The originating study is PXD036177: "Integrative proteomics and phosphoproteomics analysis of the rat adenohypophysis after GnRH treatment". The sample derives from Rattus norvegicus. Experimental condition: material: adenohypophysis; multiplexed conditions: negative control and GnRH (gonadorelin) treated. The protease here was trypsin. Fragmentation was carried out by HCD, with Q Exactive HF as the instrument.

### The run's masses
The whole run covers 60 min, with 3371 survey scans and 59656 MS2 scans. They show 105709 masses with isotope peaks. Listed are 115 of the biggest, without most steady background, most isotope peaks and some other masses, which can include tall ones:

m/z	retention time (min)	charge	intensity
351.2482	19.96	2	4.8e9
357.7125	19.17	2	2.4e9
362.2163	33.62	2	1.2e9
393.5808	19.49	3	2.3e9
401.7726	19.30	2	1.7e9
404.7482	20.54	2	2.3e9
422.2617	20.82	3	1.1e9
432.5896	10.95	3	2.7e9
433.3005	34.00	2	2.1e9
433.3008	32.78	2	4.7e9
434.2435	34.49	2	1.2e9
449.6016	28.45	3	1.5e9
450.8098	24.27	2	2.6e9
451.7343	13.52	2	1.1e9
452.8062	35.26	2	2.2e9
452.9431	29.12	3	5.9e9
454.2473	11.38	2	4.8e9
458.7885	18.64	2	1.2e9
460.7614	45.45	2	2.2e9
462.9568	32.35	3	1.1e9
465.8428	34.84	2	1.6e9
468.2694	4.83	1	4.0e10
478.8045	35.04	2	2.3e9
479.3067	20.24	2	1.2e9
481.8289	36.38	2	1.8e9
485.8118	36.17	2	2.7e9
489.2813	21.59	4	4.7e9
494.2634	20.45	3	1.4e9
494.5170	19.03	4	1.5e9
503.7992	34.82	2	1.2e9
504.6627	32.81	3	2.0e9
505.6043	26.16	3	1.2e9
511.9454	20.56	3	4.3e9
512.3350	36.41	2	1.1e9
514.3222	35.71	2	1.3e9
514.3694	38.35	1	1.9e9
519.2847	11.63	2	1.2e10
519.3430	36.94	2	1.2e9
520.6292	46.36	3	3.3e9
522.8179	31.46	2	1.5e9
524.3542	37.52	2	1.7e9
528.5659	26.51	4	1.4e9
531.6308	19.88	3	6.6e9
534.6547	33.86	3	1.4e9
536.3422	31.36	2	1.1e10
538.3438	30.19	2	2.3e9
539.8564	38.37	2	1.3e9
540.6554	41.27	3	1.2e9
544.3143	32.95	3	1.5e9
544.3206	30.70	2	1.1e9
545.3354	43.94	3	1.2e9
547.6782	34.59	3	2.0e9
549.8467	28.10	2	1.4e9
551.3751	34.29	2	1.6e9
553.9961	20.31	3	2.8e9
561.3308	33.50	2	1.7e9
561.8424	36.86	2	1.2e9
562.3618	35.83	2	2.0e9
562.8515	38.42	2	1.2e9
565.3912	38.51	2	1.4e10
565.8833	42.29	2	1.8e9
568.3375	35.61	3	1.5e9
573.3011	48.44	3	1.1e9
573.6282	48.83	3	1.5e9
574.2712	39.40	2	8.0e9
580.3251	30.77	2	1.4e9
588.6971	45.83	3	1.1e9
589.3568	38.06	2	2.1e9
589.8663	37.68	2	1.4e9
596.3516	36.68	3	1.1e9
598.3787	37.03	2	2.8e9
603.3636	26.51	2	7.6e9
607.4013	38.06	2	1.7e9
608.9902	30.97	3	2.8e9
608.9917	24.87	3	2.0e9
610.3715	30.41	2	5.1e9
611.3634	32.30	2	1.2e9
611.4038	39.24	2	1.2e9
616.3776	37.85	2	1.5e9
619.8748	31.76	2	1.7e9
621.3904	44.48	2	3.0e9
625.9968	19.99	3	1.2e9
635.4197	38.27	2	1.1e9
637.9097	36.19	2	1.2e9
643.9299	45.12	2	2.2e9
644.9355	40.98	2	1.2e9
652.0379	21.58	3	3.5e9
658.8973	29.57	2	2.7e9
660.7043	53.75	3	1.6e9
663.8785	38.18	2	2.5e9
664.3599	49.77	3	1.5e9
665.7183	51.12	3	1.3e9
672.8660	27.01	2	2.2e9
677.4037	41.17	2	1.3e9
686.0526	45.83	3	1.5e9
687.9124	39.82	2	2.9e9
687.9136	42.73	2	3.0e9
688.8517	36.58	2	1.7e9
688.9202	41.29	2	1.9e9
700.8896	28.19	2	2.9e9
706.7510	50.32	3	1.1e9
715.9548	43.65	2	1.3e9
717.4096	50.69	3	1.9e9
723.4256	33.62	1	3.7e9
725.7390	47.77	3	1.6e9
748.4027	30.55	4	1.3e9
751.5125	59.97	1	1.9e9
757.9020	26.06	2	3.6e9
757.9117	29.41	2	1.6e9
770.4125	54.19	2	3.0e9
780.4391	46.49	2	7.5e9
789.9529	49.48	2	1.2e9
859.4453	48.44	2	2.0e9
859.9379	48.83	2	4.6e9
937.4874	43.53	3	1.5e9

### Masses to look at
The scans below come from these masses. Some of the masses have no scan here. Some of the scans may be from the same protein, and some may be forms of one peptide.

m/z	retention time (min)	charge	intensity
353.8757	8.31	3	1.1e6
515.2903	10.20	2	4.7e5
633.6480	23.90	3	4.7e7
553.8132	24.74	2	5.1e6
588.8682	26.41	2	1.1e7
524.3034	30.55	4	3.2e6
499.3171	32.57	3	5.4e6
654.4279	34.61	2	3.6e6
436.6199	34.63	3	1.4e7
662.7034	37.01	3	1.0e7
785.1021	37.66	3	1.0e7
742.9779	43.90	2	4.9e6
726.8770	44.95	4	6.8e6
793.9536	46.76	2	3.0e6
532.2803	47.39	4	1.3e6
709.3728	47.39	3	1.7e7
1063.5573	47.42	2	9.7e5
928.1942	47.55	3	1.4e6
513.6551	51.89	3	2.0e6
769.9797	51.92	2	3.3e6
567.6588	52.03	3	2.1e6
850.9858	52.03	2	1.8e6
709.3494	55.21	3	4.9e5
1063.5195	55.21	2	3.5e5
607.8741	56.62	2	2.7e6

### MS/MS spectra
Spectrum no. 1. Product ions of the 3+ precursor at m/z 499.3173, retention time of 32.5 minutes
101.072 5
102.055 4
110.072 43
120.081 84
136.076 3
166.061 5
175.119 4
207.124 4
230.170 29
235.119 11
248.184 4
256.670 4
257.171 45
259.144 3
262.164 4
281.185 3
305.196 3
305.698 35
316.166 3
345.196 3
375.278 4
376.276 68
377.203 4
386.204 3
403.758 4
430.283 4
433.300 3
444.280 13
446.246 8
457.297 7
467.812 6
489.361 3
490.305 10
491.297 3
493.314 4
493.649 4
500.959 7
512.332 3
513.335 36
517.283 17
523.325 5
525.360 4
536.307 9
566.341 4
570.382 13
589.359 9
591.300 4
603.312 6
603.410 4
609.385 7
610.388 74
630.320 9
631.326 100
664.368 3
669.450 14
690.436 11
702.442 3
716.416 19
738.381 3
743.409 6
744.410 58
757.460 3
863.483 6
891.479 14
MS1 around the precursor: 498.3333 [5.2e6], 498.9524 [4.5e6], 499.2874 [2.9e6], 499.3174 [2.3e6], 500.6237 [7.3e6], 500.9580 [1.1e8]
Interpretation: (tmt)-NILVHSLNK(tmt) (confidence 98%)
From: Protein strawberry notch homolog 1 (Sbno1, Q5BJL5)
Fragment ions: 376.28 = y_1 | 690.44 = y_4 | 457.30 = b_2 | 570.38 = b_3 | 669.45 = b_4 | 403.76 = b_5²⁺ | 493.31 = p-H2O³⁺ | 110.07 = H immonium | 230.17 = cleaved tag | 493.65 = p-H2O³⁺ isotope

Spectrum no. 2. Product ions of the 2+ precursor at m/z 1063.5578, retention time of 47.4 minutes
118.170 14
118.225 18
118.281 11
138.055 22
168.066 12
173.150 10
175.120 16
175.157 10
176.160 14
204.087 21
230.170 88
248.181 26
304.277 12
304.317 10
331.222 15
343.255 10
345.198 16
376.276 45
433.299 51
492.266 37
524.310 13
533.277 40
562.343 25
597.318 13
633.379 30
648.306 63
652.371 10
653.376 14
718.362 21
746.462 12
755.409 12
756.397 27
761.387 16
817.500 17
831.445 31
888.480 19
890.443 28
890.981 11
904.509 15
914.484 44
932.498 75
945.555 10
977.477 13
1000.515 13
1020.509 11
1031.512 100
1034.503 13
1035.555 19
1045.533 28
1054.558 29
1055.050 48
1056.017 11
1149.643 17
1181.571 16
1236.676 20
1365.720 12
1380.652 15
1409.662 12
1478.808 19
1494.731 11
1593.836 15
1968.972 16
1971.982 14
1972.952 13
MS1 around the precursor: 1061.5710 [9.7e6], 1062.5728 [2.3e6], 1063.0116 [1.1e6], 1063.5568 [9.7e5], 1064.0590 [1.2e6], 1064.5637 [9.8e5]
Interpretation: (tmt)-TSDDIESGFQALAEGK(tmt) (confidence 99%)
From: Spectrin alpha chain, erythrocytic 1 (Spta1, D4A678)
Fragment ions: 376.28 = y_1 | 433.30 = y_2 | 562.34 = y_3 | 633.38 = y_4 | 746.46 = y_5 | 817.50 = y_6 | 945.56 = y_7 | 1149.64 = y_9 | 1236.68 = y_10 | 1365.72 = y_11 | 1478.81 = y_12 | 1593.84 = y_13 | 331.22 = b_1 | 533.28 = b_3 | 648.31 = b_4 | 761.39 = b_5 | 890.44 = b_6 | 977.48 = b_7 | 1034.50 = b_8 | 1181.57 = b_9 | 1380.65 = b_11 | 1054.56 = p-H2O²⁺ | 1055.05 = p-NH3²⁺ | 230.17 = cleaved tag

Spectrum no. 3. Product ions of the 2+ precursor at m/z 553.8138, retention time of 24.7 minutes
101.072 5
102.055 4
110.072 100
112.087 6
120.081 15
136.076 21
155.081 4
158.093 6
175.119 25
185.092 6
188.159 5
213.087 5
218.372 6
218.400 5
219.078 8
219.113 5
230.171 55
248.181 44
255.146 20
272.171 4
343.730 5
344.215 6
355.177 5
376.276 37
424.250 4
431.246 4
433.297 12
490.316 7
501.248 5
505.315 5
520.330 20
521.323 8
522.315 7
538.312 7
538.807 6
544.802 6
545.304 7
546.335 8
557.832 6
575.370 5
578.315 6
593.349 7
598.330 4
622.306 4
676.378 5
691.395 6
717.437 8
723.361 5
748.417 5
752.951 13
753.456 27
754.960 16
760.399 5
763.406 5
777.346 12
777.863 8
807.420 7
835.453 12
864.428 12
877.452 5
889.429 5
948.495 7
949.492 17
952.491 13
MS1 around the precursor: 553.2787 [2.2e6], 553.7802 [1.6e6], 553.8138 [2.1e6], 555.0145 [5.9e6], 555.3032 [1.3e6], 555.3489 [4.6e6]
Interpretation: (tmt)-NSFLGSPR (confidence 99%)
From: Serine/threonine-protein kinase BRSK1 (Brsk1, B2DD29) (or a close relative)
Fragment ions: 175.12 = y_1 | 272.17 = y_2 | 676.38 = y_6 | 763.41 = y_7 | 344.22 = b_1 | 431.25 = b_2 | 578.32 = b_3 | 691.40 = b_4 | 748.42 = b_5 | 835.45 = b_6 | 158.09 = y_1-NH3 | 255.15 = y_2-NH3 | 544.80 = p-H2O²⁺ | 545.30 = p-NH3²⁺ | 112.09 = R-NH3 immonium | 120.08 = F immonium | 230.17 = cleaved tag

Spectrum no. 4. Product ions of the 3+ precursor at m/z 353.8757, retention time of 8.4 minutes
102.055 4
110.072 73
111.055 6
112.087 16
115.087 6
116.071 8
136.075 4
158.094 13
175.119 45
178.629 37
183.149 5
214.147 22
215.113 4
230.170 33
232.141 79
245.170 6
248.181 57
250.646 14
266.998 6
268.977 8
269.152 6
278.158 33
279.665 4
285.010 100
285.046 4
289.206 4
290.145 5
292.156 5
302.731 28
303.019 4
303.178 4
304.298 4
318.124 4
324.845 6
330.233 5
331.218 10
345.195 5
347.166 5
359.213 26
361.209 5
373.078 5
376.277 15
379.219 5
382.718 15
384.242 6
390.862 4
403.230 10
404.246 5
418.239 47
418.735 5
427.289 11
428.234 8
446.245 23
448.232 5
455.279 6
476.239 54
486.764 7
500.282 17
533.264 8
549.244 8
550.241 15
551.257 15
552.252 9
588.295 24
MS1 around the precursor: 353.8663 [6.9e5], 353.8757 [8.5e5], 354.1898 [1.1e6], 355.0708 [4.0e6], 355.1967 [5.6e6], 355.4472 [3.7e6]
Interpretation: no reliable match

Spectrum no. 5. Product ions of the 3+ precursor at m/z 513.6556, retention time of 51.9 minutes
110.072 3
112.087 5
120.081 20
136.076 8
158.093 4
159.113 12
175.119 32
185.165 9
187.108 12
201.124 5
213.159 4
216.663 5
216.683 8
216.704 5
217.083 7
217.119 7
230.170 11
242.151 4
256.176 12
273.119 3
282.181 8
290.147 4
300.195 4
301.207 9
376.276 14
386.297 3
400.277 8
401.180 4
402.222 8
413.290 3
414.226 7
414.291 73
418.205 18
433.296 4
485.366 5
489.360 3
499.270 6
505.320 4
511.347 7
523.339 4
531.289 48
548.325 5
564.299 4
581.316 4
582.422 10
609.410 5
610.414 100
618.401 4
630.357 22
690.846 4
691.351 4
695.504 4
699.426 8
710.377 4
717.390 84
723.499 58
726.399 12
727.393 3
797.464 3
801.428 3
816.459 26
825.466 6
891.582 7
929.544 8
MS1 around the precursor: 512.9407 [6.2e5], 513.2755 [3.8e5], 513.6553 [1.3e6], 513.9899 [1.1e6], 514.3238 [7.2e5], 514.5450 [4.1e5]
Interpretation: (tmt)-AIPVLVSVLQDR (confidence 99%)
From: Deoxyhypusine hydroxylase (Dohh, Q5PPJ4)
Fragment ions: 175.12 = y_1 | 290.15 = y_2 | 418.21 = y_3 | 531.29 = y_4 | 630.36 = y_5 | 717.39 = y_6 | 816.46 = y_7 | 929.54 = y_8 | 301.21 = b_1 | 414.29 = b_2 | 511.35 = b_3 | 610.41 = b_4 | 723.50 = b_5 | 158.09 = y_1-NH3 | 273.12 = y_2-NH3 | 401.18 = y_3-NH3 | 891.58 = b_7-H2O | 386.30 = a_2 | 582.42 = a_4 | 695.50 = a_5 | 159.11 = int. VS-CO | 185.17 = int. VL-CO | 187.11 = int. VS | 213.16 = int. VL | 242.15 = int. LQ | 282.18 = int. LVS-H2O | 300.20 = int. LVS | 112.09 = R-NH3 immonium | 230.17 = cleaved tag

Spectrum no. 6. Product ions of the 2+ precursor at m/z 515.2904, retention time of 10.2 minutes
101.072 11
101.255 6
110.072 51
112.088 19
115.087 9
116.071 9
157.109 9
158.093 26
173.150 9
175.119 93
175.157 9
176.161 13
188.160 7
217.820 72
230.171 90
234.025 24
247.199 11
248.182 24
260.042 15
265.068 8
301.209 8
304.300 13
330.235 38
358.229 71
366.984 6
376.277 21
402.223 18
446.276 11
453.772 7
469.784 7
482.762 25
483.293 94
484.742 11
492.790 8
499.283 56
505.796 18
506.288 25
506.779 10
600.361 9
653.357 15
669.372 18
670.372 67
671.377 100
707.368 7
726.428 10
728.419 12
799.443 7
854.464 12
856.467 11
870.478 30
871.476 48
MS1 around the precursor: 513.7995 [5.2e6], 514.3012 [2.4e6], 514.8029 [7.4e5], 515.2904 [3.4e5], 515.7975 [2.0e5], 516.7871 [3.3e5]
Interpretation: no peptide assigned

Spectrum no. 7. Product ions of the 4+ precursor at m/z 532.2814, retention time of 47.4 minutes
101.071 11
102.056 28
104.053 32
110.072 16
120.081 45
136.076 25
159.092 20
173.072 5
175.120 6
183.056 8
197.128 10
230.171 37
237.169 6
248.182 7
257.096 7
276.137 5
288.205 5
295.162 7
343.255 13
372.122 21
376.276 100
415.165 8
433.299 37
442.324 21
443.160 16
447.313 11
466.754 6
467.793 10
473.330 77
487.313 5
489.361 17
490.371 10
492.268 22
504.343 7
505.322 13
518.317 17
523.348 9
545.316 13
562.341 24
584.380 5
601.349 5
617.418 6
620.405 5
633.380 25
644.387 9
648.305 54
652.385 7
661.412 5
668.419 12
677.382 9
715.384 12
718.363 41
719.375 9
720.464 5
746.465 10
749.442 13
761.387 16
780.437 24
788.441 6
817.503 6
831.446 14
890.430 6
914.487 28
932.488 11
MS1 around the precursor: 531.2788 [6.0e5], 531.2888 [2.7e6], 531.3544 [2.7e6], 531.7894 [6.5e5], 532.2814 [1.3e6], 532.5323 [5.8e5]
The same neutral mass as scan 2, in a different charge state and at about the same time. Recurring here: scan 2's b_5, b_6, y_1, y_2, y_3, y_4, y_5 and y_6.
Interpretation: (tmt)-TSDDIESGFQALAEGK(tmt) (confidence 99%)
From: Spectrin alpha chain, erythrocytic 1 (Spta1, D4A678)
Fragment ions: 376.28 = y_1 | 433.30 = y_2 | 562.34 = y_3 | 633.38 = y_4 | 746.47 = y_5 | 817.50 = y_6 | 648.31 = b_4 | 761.39 = b_5 | 890.43 = b_6 | 545.32 = y_3-NH3 | 101.07 = Q immonium | 102.06 = E immonium | 120.08 = F immonium | 230.17 = cleaved tag

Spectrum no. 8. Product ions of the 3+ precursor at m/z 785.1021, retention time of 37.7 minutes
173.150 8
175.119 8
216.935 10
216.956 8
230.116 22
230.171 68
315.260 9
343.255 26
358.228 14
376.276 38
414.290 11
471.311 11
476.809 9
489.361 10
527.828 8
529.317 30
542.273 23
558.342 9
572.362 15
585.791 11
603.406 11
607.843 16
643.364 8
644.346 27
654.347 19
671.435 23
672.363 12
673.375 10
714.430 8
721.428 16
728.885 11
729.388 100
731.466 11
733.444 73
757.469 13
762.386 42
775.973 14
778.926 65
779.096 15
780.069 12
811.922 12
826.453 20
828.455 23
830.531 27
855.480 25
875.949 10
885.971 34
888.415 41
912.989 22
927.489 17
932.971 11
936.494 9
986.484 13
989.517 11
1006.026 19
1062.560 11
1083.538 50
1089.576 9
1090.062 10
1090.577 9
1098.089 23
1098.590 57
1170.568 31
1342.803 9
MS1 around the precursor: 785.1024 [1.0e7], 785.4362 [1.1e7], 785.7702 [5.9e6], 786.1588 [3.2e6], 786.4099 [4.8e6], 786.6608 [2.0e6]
Interpretation: (tmt)-LADDEDYK(tmt)DVQNLK(tmt) (confidence 99%)
From: Spectrin alpha chain, erythrocytic 1 (Spta1, D4A678)
Fragment ions: 376.28 = y_1 | 489.36 = y_2 | 603.41 = y_3 | 731.47 = y_4 | 830.53 = y_5 | 733.44 = y_8²⁺ | 855.48 = y_10²⁺ | 912.99 = y_11²⁺ | 1006.03 = y_13²⁺ | 343.26 = b_1 | 414.29 = b_2 | 529.32 = b_3 | 644.35 = b_4 | 888.42 = b_6 | 762.39 = b_9²⁺ | 811.92 = b_10²⁺ | 875.95 = b_11²⁺ | 932.97 = b_12²⁺ | 989.52 = b_13²⁺ | 714.43 = y_4-NH3 | 315.26 = a_1 | 779.10 = p-H2O³⁺ | 572.36 = int. K(tmt)DV | 230.17 = cleaved tag
Likely co-fragmented peptide: (tmt)-MK(tmt)PPAAC(cam)AGDVVDTVSPC(cam)STVNHLR (4+), giving 175.12 = y_1 | 826.45 = y_7 | 986.48 = y_8 | 1083.54 = y_9 | 1170.57 = y_10

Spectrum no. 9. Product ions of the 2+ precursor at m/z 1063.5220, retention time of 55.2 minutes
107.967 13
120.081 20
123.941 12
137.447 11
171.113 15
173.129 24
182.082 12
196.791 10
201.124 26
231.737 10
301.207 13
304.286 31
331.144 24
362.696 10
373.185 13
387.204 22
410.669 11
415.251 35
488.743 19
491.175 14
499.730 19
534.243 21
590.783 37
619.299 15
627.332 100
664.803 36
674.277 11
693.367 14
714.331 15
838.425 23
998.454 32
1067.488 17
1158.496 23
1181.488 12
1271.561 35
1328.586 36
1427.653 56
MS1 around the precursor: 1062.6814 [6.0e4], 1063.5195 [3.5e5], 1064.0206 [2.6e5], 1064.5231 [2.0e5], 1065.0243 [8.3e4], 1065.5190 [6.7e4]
Interpretation: (tmt)-ANPDPNC(cam)C(cam)LGVFGLSLY (confidence 99%)
From: Transformer-2 protein homolog beta (Tra2b, P62997)
Fragment ions: 182.08 = y_1 | 301.21 = b_1 | 415.25 = b_2 | 627.33 = b_4 | 838.43 = b_6 | 998.45 = b_7 | 1158.50 = b_8 | 1271.56 = b_9 | 1328.59 = b_10 | 1427.65 = b_11 | 171.11 = int. LG | 173.13 = int. LS-CO | 201.12 = int. LS | 331.14 = int. C(cam)LG | 491.18 = int. C(cam)C(cam)LG | 120.08 = F immonium

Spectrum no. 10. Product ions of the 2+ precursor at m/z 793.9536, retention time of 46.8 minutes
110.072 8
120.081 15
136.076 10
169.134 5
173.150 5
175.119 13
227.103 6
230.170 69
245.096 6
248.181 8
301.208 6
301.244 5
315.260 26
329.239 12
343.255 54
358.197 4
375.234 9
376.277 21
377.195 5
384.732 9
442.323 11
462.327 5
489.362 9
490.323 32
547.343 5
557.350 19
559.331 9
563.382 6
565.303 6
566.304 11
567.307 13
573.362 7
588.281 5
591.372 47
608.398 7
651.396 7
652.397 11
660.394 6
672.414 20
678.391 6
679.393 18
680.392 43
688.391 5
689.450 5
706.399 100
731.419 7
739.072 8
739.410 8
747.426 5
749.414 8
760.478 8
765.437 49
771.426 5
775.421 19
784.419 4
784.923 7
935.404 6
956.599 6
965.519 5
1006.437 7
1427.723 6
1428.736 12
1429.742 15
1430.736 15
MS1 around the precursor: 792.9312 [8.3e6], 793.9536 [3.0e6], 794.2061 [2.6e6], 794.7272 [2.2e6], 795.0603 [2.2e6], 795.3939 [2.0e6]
Interpretation: no reliable match

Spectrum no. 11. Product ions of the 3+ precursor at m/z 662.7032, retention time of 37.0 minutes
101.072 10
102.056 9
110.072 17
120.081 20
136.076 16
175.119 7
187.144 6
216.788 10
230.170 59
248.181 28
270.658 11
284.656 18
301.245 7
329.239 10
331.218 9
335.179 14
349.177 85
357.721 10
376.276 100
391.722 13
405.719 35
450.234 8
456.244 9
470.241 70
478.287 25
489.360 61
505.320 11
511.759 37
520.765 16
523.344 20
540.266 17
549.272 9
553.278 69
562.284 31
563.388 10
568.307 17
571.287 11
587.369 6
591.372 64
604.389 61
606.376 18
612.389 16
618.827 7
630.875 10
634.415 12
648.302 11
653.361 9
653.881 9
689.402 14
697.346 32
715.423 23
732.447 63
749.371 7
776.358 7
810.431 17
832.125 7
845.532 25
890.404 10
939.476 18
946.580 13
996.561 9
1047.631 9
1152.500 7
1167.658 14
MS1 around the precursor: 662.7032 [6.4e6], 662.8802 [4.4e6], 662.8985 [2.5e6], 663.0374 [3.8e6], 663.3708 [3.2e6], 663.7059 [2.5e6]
Interpretation: (tmt)-NSHEIETTLQDIK(tmt) (confidence 99%)
From: Spectrin alpha chain, erythrocytic 1 (Spta1, D4A678)
Fragment ions: 376.28 = y_1 | 489.36 = y_2 | 604.39 = y_3 | 732.45 = y_4 | 845.53 = y_5 | 946.58 = y_6 | 1047.63 = y_7 | 568.31 = b_3 | 284.66 = b_3²⁺ | 697.35 = b_4 | 349.18 = b_4²⁺ | 810.43 = b_5 | 405.72 = b_5²⁺ | 939.48 = b_6 | 470.24 = b_6²⁺ | 520.77 = b_7²⁺ | 571.29 = b_8²⁺ | 749.37 = b_11²⁺ | 715.42 = y_4-NH3 | 357.72 = y_4-H2O²⁺ | 511.76 = b_7-H2O²⁺ | 562.28 = b_8-H2O²⁺ | 618.83 = b_9-H2O²⁺ | 101.07 = Q immonium | 102.06 = E immonium | 110.07 = H immonium | 230.17 = cleaved tag

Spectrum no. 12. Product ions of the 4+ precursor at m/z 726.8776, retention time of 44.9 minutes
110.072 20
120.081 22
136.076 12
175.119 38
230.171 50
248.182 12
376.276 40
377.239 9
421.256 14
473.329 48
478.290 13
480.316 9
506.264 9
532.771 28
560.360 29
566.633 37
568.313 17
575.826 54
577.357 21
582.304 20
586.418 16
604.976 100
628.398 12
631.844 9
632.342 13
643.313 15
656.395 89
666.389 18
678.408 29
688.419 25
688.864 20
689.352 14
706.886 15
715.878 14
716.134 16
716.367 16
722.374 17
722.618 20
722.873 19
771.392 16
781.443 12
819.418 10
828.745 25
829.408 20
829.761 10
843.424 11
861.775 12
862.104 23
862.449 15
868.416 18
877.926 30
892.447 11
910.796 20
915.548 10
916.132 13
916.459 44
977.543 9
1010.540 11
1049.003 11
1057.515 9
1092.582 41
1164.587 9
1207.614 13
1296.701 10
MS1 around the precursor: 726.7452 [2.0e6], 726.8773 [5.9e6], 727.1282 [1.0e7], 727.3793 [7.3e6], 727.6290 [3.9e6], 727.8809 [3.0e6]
Interpretation: (tmt)-FTVTIGEDDREFDK(tmt)ENEVFR (confidence 99%)
From: Zinc finger CCCH domain-containing protein 18 (Zc3h18, Q6TQE1)
Fragment ions: 175.12 = y_1 | 421.26 = y_3 | 575.83 = y_7²⁺ | 706.89 = y_9²⁺ | 771.39 = y_10²⁺ | 566.63 = y_11³⁺ | 604.98 = y_12³⁺ | 643.31 = y_13³⁺ | 1057.52 = y_15²⁺ | 1164.59 = y_17²⁺ | 843.42 = y_19³⁺ | 377.24 = b_1 | 478.29 = b_2 | 577.36 = b_3 | 678.41 = b_4 | 977.54 = b_7 | 1092.58 = b_8 | 1207.61 = b_9 | 877.93 = b_13²⁺ | 828.75 = b_17³⁺ | 861.78 = b_18³⁺ | 910.80 = b_19³⁺ | 1049.00 = y_15-NH3²⁺ | 722.37 = p-H2O⁴⁺ | 722.62 = p-NH3⁴⁺ | 120.08 = F immonium | 230.17 = cleaved tag | 722.87 = p-NH3⁴⁺ isotope | 862.10 = b_18³⁺ isotope

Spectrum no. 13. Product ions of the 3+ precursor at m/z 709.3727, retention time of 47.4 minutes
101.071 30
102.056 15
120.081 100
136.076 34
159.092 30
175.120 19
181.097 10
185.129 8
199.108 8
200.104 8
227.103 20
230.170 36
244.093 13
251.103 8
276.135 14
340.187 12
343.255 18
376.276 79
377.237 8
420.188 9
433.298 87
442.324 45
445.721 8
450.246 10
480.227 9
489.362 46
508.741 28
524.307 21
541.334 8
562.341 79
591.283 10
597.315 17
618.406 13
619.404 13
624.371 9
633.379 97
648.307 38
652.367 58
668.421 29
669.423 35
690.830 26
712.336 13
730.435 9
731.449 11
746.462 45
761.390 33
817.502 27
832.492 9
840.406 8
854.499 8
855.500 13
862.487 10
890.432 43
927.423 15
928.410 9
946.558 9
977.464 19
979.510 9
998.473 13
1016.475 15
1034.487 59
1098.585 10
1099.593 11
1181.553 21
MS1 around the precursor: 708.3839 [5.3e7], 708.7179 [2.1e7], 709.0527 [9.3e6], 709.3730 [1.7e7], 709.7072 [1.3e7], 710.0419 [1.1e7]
Same neutral mass as scan 7, at another charge and at about the same time. Recurring here: scan 7's b_5, b_6, y_1, y_2, y_3, y_4, y_5 and y_6.
Interpretation: (tmt)-TSDDIESGFQALAEGK(tmt) (confidence 99%)
From: Spectrin alpha chain, erythrocytic 1 (Spta1, D4A678)
Fragment ions: 376.28 = y_1 | 433.30 = y_2 | 562.34 = y_3 | 633.38 = y_4 | 746.46 = y_5 | 817.50 = y_6 | 648.31 = b_4 | 761.39 = b_5 | 890.43 = b_6 | 977.46 = b_7 | 1034.49 = b_8 | 1181.55 = b_9 | 1016.48 = b_8-H2O | 185.13 = int. AL | 200.10 = int. QA | 276.14 = int. FQ | 420.19 = int. SGFQ | 101.07 = Q immonium | 102.06 = E immonium | 120.08 = F immonium | 230.17 = cleaved tag
Likely co-fragmented peptide: (tmt)-FFQPTEM(ox)ASQDFFQR (3+), giving 175.12 = y_1 | 450.25 = y_3 | 524.31 = b_2 | 597.32 = y_4 | 652.37 = b_3 | 840.41 = y_6 | 979.51 = b_6 | 998.47 = y_8

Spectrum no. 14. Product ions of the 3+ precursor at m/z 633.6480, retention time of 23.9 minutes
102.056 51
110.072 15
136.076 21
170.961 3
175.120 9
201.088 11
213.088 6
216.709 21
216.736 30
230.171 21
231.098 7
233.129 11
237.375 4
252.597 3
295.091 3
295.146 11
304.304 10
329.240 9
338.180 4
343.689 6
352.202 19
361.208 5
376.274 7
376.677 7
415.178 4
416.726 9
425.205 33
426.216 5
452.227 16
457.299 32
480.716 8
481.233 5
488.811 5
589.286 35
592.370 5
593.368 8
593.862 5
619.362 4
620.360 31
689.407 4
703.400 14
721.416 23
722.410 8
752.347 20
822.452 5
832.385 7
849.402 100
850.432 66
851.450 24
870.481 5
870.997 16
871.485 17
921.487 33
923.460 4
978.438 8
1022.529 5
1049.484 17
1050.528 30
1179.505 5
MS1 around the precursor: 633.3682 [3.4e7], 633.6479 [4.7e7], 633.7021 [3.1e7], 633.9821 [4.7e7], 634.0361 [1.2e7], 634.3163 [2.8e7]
Interpretation: (tmt)-VQYTEAEPYHNYR (confidence 99%)
From: Zinc finger CCCH domain-containing protein 18 (Zc3h18, Q6TQE1)
Fragment ions: 175.12 = y_1 | 338.18 = y_2 | 452.23 = y_3 | 589.29 = y_4 | 295.15 = y_4²⁺ | 752.35 = y_5 | 376.68 = y_5²⁺ | 849.40 = y_6 | 425.21 = y_6²⁺ | 978.44 = y_7 | 1049.48 = y_8 | 329.24 = b_1 | 457.30 = b_2 | 620.36 = b_3 | 721.42 = b_4 | 921.49 = b_6 | 1050.53 = b_7 | 832.39 = y_6-NH3 | 480.72 = y_7-H2O²⁺ | 703.40 = b_4-H2O | 592.37 = a_3 | 201.09 = int. EA | 213.09 = int. TE-H2O | 231.10 = int. TE | 102.06 = E immonium | 110.07 = H immonium | 136.08 = Y immonium | 230.17 = cleaved tag

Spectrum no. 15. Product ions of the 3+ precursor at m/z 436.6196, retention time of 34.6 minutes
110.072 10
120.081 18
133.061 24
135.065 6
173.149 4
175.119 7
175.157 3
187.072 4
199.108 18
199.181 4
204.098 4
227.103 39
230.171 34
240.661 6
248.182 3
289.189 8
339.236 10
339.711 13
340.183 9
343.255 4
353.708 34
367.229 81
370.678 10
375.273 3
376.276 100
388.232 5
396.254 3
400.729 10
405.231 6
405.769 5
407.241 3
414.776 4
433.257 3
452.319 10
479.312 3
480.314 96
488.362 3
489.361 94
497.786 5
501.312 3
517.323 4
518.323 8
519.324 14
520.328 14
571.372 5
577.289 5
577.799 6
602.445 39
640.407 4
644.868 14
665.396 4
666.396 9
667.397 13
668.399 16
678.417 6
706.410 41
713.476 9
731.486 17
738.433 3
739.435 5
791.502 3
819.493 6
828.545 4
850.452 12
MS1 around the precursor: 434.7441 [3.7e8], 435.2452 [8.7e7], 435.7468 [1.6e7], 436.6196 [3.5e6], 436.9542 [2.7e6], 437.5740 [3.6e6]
Interpretation: (tmt)-HLPEIIK(tmt) (confidence 99%)
From: Spectrin alpha chain, erythrocytic 1 (Spta1, D4A678)
Fragment ions: 376.28 = y_1 | 489.36 = y_2 | 602.45 = y_3 | 731.49 = y_4 | 828.55 = y_5 | 414.78 = y_5²⁺ | 367.23 = b_1 | 480.31 = b_2 | 240.66 = b_2²⁺ | 289.19 = b_3²⁺ | 706.41 = b_4 | 353.71 = b_4²⁺ | 819.49 = b_5 | 713.48 = y_4-H2O | 405.77 = y_5-H2O²⁺ | 339.24 = a_1 | 452.32 = a_2 | 678.42 = a_4 | 791.50 = a_5 | 199.11 = int. PE-CO | 227.10 = int. PE | 110.07 = H immonium | 230.17 = cleaved tag

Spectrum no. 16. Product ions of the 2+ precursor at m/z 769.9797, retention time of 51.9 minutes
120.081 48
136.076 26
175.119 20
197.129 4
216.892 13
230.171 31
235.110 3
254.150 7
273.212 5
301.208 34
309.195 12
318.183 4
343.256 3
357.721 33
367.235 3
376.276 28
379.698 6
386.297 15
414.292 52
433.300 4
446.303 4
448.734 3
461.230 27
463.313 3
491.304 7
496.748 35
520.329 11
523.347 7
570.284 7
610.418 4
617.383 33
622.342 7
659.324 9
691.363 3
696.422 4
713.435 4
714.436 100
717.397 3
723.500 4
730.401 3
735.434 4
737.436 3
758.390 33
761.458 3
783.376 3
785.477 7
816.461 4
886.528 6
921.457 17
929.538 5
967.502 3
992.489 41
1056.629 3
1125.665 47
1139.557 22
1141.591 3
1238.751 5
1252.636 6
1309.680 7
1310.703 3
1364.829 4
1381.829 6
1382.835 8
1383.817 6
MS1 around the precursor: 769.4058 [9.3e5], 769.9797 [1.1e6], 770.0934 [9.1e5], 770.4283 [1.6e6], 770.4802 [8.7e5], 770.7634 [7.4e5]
Same neutral mass as scan 5, at another charge and at about the same time. The peaks in common include scan 5's b_1, b_2, b_4, b_5, y_1, y_6, y_7 and y_8.
Interpretation: (tmt)-AIPVLVSVLQDR (confidence 99%)
From: Deoxyhypusine hydroxylase (Dohh, Q5PPJ4)
Fragment ions: 175.12 = y_1 | 717.40 = y_6 | 816.46 = y_7 | 929.54 = y_8 | 1125.67 = y_10 | 1238.75 = y_11 | 301.21 = b_1 | 414.29 = b_2 | 610.42 = b_4 | 723.50 = b_5 | 1364.83 = b_11 | 273.21 = a_1 | 386.30 = a_2 | 761.46 = p-NH3²⁺ | 230.17 = cleaved tag

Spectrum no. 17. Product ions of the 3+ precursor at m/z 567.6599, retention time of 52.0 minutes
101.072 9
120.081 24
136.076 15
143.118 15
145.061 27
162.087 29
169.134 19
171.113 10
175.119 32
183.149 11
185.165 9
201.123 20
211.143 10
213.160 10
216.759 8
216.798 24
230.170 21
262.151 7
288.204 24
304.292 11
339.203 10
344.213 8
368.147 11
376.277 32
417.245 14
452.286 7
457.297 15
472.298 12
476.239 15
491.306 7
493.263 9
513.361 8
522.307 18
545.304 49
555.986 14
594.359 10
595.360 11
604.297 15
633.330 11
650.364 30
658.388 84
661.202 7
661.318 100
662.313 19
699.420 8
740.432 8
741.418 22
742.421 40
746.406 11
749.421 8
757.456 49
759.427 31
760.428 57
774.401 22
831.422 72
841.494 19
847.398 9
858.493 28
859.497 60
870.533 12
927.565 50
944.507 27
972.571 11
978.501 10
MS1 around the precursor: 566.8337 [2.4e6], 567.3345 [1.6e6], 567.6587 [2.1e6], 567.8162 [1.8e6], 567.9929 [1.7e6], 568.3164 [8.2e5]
Interpretation: (tmt)-MDQGIGLVLQELR (confidence 99%)
From: N-sulfoglucosamine sulfohydrolase (Sgsh, A0A8I5ZZ84)
Fragment ions: 175.12 = y_1 | 288.20 = y_2 | 417.25 = y_3 | 545.30 = y_4 | 658.39 = y_5 | 757.46 = y_6 | 870.53 = y_7 | 927.57 = y_8 | 476.24 = b_2 | 604.30 = b_3 | 661.32 = b_4 | 774.40 = b_5 | 831.42 = b_6 | 944.51 = b_7 | 740.43 = y_6-NH3 | 746.41 = a_5 | 143.12 = int. GI-CO | 171.11 = int. GI | 185.17 = int. LV-CO | 213.16 = int. LV | 101.07 = Q immonium | 230.17 = cleaved tag

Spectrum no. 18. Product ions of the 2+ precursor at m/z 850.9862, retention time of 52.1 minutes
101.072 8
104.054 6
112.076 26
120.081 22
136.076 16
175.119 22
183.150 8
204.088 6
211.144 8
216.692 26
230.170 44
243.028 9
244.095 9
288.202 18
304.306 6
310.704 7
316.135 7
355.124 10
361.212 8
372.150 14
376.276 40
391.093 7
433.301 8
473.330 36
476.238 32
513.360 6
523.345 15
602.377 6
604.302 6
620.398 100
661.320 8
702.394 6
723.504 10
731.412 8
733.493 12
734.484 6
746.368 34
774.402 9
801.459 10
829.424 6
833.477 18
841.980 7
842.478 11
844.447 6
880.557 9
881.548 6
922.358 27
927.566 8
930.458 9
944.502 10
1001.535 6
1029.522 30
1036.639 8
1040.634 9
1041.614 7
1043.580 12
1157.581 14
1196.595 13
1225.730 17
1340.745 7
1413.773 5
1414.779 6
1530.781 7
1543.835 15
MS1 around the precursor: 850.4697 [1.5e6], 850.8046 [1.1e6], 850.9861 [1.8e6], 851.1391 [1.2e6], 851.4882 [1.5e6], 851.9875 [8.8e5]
Same neutral mass as scan 17, at another charge and at about the same time. Recurring here: that scan's b_2, b_3, b_4, b_5, b_7, y_1, y_2 and y_8.
Interpretation: (tmt)-MDQGIGLVLQELR (confidence 99%)
From: N-sulfoglucosamine sulfohydrolase (Sgsh, A0A8I5ZZ84)
Fragment ions: 175.12 = y_1 | 288.20 = y_2 | 927.57 = y_8 | 1040.63 = y_9 | 1225.73 = y_11 | 1340.75 = y_12 | 361.21 = b_1 | 476.24 = b_2 | 604.30 = b_3 | 661.32 = b_4 | 774.40 = b_5 | 944.50 = b_7 | 1043.58 = b_8 | 1413.77 = b_11 | 841.98 = p-H2O²⁺ | 842.48 = p-NH3²⁺ | 101.07 = Q immonium | 104.05 = M immonium | 230.17 = cleaved tag | 1414.78 = b_11 isotope

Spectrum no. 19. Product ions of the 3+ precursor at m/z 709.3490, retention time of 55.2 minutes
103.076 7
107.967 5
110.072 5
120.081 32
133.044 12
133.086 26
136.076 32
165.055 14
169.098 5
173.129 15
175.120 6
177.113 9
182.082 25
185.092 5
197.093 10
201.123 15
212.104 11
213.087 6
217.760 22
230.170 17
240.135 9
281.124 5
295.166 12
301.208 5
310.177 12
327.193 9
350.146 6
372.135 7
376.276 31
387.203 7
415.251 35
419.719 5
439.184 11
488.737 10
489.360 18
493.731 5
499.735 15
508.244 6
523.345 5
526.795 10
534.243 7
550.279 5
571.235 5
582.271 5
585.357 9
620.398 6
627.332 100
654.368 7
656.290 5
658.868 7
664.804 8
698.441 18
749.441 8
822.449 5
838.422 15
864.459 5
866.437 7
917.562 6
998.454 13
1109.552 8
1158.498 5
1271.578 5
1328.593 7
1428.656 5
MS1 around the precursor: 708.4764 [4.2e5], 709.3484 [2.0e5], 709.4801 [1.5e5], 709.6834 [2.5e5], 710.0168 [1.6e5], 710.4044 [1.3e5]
The same neutral mass as scan 9, at another charge and at about the same time. Recurring here: that scan's b_2, b_4, b_6, b_7, b_8, b_9, b_10 and y_1.
Interpretation: (tmt)-ANPDPNC(cam)C(cam)LGVFGLSLY (confidence 99%)
From: Transformer-2 protein homolog beta (Tra2b, P62997)
Fragment ions: 182.08 = y_1 | 295.17 = y_2 | 301.21 = b_1 | 415.25 = b_2 | 627.33 = b_4 | 838.42 = b_6 | 998.45 = b_7 | 1158.50 = b_8 | 1271.58 = b_9 | 1328.59 = b_10 | 372.14 = int. PNC(cam) | 120.08 = F immonium | 133.04 = C(cam) immonium | 136.08 = Y immonium | 230.17 = cleaved tag

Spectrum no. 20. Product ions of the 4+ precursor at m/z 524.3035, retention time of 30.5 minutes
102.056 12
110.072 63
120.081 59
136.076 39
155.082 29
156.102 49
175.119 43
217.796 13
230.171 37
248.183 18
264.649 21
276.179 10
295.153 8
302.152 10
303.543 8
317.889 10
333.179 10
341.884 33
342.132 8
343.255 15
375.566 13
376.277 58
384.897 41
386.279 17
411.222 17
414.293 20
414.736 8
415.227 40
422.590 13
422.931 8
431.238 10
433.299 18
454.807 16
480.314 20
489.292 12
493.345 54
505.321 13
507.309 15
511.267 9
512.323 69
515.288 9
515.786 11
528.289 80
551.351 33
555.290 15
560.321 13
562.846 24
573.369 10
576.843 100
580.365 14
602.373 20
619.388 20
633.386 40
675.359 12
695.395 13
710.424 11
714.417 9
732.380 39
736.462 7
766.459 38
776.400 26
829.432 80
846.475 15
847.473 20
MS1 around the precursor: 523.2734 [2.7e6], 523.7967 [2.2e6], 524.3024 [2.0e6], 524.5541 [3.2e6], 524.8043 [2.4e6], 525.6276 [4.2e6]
Interpretation: (tmt)-K(tmt)LAHDELPGFPQQR (confidence 98%)
From: Spectrin alpha chain, erythrocytic 1 (Spta1, D4A678)
Fragment ions: 175.12 = y_1 | 431.24 = y_3 | 528.29 = y_4 | 264.65 = y_4²⁺ | 675.36 = y_5 | 732.38 = y_6 | 829.43 = y_7 | 386.28 = b_3²⁺ | 454.81 = b_4²⁺ | 303.54 = b_4³⁺ | 512.32 = b_5²⁺ | 341.88 = b_5³⁺ | 576.84 = b_6²⁺ | 384.90 = b_6³⁺ | 633.39 = b_7²⁺ | 422.59 = b_7³⁺ | 710.42 = b_9²⁺ | 511.27 = y_4-NH3 | 155.08 = int. PG | 302.15 = int. PGF | 102.06 = E immonium | 110.07 = H immonium | 120.08 = F immonium | 230.17 = cleaved tag

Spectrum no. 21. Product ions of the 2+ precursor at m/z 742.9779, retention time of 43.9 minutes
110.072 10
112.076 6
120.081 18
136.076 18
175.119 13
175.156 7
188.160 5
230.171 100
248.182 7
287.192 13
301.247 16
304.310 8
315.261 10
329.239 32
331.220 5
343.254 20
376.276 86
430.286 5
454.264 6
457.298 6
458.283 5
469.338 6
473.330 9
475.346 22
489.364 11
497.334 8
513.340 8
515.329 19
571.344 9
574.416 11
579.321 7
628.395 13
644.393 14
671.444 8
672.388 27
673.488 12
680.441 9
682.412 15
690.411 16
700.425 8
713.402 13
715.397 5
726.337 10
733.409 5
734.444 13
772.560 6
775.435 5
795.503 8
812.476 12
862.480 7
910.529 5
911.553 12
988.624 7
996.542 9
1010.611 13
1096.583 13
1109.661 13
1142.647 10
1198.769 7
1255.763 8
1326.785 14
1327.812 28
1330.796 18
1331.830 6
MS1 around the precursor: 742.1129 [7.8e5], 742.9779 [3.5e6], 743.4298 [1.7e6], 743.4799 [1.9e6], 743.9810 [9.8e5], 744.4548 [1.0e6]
Interpretation: (tmt)-GPISEVVVVK(tmt) (confidence 99%)
From: RNA-binding protein 3 (Rbm3, A6KP47)
Fragment ions: 376.28 = y_1 | 475.35 = y_2 | 574.42 = y_3 | 673.49 = y_4 | 772.56 = y_5 | 988.62 = y_7 | 1198.77 = y_9 | 287.19 = b_1 | 497.33 = b_3 | 713.40 = b_5 | 812.48 = b_6 | 911.55 = b_7 | 1010.61 = b_8 | 1109.66 = b_9 | 469.34 = a_3 | 230.17 = cleaved tag

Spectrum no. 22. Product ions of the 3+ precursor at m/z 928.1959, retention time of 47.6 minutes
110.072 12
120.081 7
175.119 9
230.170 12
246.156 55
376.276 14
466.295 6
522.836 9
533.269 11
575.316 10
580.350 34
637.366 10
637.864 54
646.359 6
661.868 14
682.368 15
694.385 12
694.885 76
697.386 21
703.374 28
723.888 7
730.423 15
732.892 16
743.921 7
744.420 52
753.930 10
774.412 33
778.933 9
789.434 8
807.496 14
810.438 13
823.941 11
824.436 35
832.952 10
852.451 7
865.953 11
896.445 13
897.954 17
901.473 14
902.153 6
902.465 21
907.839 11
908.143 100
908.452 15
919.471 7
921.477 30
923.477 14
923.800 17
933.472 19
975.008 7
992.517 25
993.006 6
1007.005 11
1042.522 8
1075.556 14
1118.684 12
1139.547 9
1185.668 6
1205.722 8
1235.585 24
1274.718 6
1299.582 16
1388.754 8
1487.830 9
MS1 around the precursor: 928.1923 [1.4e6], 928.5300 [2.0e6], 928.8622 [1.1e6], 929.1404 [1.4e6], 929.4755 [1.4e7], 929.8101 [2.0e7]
Interpretation: (tmt)-K(tmt)FNGEDVDTISPTLGFNIK(tmt) (confidence 90%)
From: ADP-ribosylation factor-like protein 2 (Arl2, O08697)
Fragment ions: 376.28 = y_1 | 807.50 = y_5 | 1118.68 = y_8 | 1205.72 = y_9 | 575.32 = b_6²⁺ | 682.37 = b_8²⁺ | 732.89 = b_9²⁺ | 789.43 = b_10²⁺ | 832.95 = b_11²⁺ | 723.89 = b_9-H2O²⁺ | 823.94 = b_11-H2O²⁺ | 824.44 = b_11-NH3²⁺ | 923.48 = b_13-NH3²⁺ | 120.08 = F immonium | 230.17 = cleaved tag

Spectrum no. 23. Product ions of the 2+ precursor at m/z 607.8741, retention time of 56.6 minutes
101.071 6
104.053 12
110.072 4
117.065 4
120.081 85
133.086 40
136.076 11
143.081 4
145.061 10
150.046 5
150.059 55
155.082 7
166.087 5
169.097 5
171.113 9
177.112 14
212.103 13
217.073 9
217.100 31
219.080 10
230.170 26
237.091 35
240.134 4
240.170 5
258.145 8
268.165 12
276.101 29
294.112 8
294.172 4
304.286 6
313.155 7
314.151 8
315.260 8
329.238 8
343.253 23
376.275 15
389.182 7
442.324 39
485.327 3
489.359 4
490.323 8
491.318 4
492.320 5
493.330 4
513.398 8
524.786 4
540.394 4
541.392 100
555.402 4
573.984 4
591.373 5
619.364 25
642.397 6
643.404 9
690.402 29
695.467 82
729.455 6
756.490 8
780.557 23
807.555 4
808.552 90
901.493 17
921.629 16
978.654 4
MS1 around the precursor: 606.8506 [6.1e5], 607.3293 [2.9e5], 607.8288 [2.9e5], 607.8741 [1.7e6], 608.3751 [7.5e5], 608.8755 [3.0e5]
Interpretation: (tmt)-LVVPGLLGSM (confidence 99%)
From: F-box only protein 3 (Fbxo3, D4ABP9)
Fragment ions: 150.06 = y_1 | 237.09 = y_2 | 294.11 = y_3 | 343.25 = b_1 | 442.32 = b_2 | 541.39 = b_3 | 695.47 = b_5 | 808.55 = b_6 | 921.63 = b_7 | 978.65 = b_8 | 219.08 = y_2-H2O | 276.10 = y_3-H2O | 389.18 = y_4-H2O | 315.26 = a_1 | 513.40 = a_3 | 780.56 = a_6 | 117.07 = int. GS-CO | 145.06 = int. GS | 155.08 = int. PG | 171.11 = int. GL | 240.13 = int. LGS-H2O | 258.15 = int. LGS | 268.17 = int. PGL | 104.05 = M immonium | 230.17 = cleaved tag

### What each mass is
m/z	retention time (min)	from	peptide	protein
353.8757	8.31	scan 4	not assigned	-
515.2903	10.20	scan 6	not assigned	-
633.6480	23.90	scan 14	(tmt)-VQYTEAEPYHNYR	Zc3h18
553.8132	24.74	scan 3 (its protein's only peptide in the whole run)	(tmt)-NSFLGSPR	Brsk1 (or a close relative) (rests on one peptide)
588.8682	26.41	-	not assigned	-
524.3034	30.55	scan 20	(tmt)-K(tmt)LAHDELPGFPQQR	Spta1
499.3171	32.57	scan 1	(tmt)-NILVHSLNK(tmt)	Sbno1
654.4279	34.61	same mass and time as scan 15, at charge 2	(tmt)-HLPEIIK(tmt)	Spta1
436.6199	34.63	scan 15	(tmt)-HLPEIIK(tmt)	Spta1
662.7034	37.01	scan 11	(tmt)-NSHEIETTLQDIK(tmt)	Spta1
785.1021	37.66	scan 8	(tmt)-LADDEDYK(tmt)DVQNLK(tmt)	Spta1
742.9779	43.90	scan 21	(tmt)-GPISEVVVVK(tmt)	Rbm3
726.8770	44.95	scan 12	(tmt)-FTVTIGEDDREFDK(tmt)ENEVFR	Zc3h18
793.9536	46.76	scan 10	not assigned	-
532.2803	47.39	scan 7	(tmt)-TSDDIESGFQALAEGK(tmt)	Spta1
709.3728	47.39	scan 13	(tmt)-TSDDIESGFQALAEGK(tmt)	Spta1
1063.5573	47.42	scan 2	(tmt)-TSDDIESGFQALAEGK(tmt)	Spta1
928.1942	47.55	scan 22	(tmt)-K(tmt)FNGEDVDTISPTLGFNIK(tmt)	Arl2
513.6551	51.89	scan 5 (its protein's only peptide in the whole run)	(tmt)-AIPVLVSVLQDR	Dohh (rests on one peptide)
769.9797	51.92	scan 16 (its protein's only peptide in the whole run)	(tmt)-AIPVLVSVLQDR	Dohh (rests on one peptide)
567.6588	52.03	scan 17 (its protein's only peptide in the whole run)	(tmt)-MDQGIGLVLQELR	Sgsh (rests on one peptide)
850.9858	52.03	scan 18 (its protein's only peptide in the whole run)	(tmt)-MDQGIGLVLQELR	Sgsh (rests on one peptide)
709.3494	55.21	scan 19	(tmt)-ANPDPNC(cam)C(cam)LGVFGLSLY	Tra2b
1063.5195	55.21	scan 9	(tmt)-ANPDPNC(cam)C(cam)LGVFGLSLY	Tra2b
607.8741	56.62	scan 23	(tmt)-LVVPGLLGSM	Fbxo3

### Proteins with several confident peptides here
- Scans 2, 7, 8, 11, 13, 15 and 20: 5 peptides of Spectrin alpha chain, erythrocytic 1 (Spta1, D4A678). These scans cover residues 602-615, 1031-1044, 1360-1372, 2129-2135 and 2349-2364 of its 2415 residues.
- Scans 12 and 14: 2 peptides of Zinc finger CCCH domain-containing protein 18 (Zc3h18, Q6TQE1). These scans cover residues 325-344 and 385-397 of its 947 residues.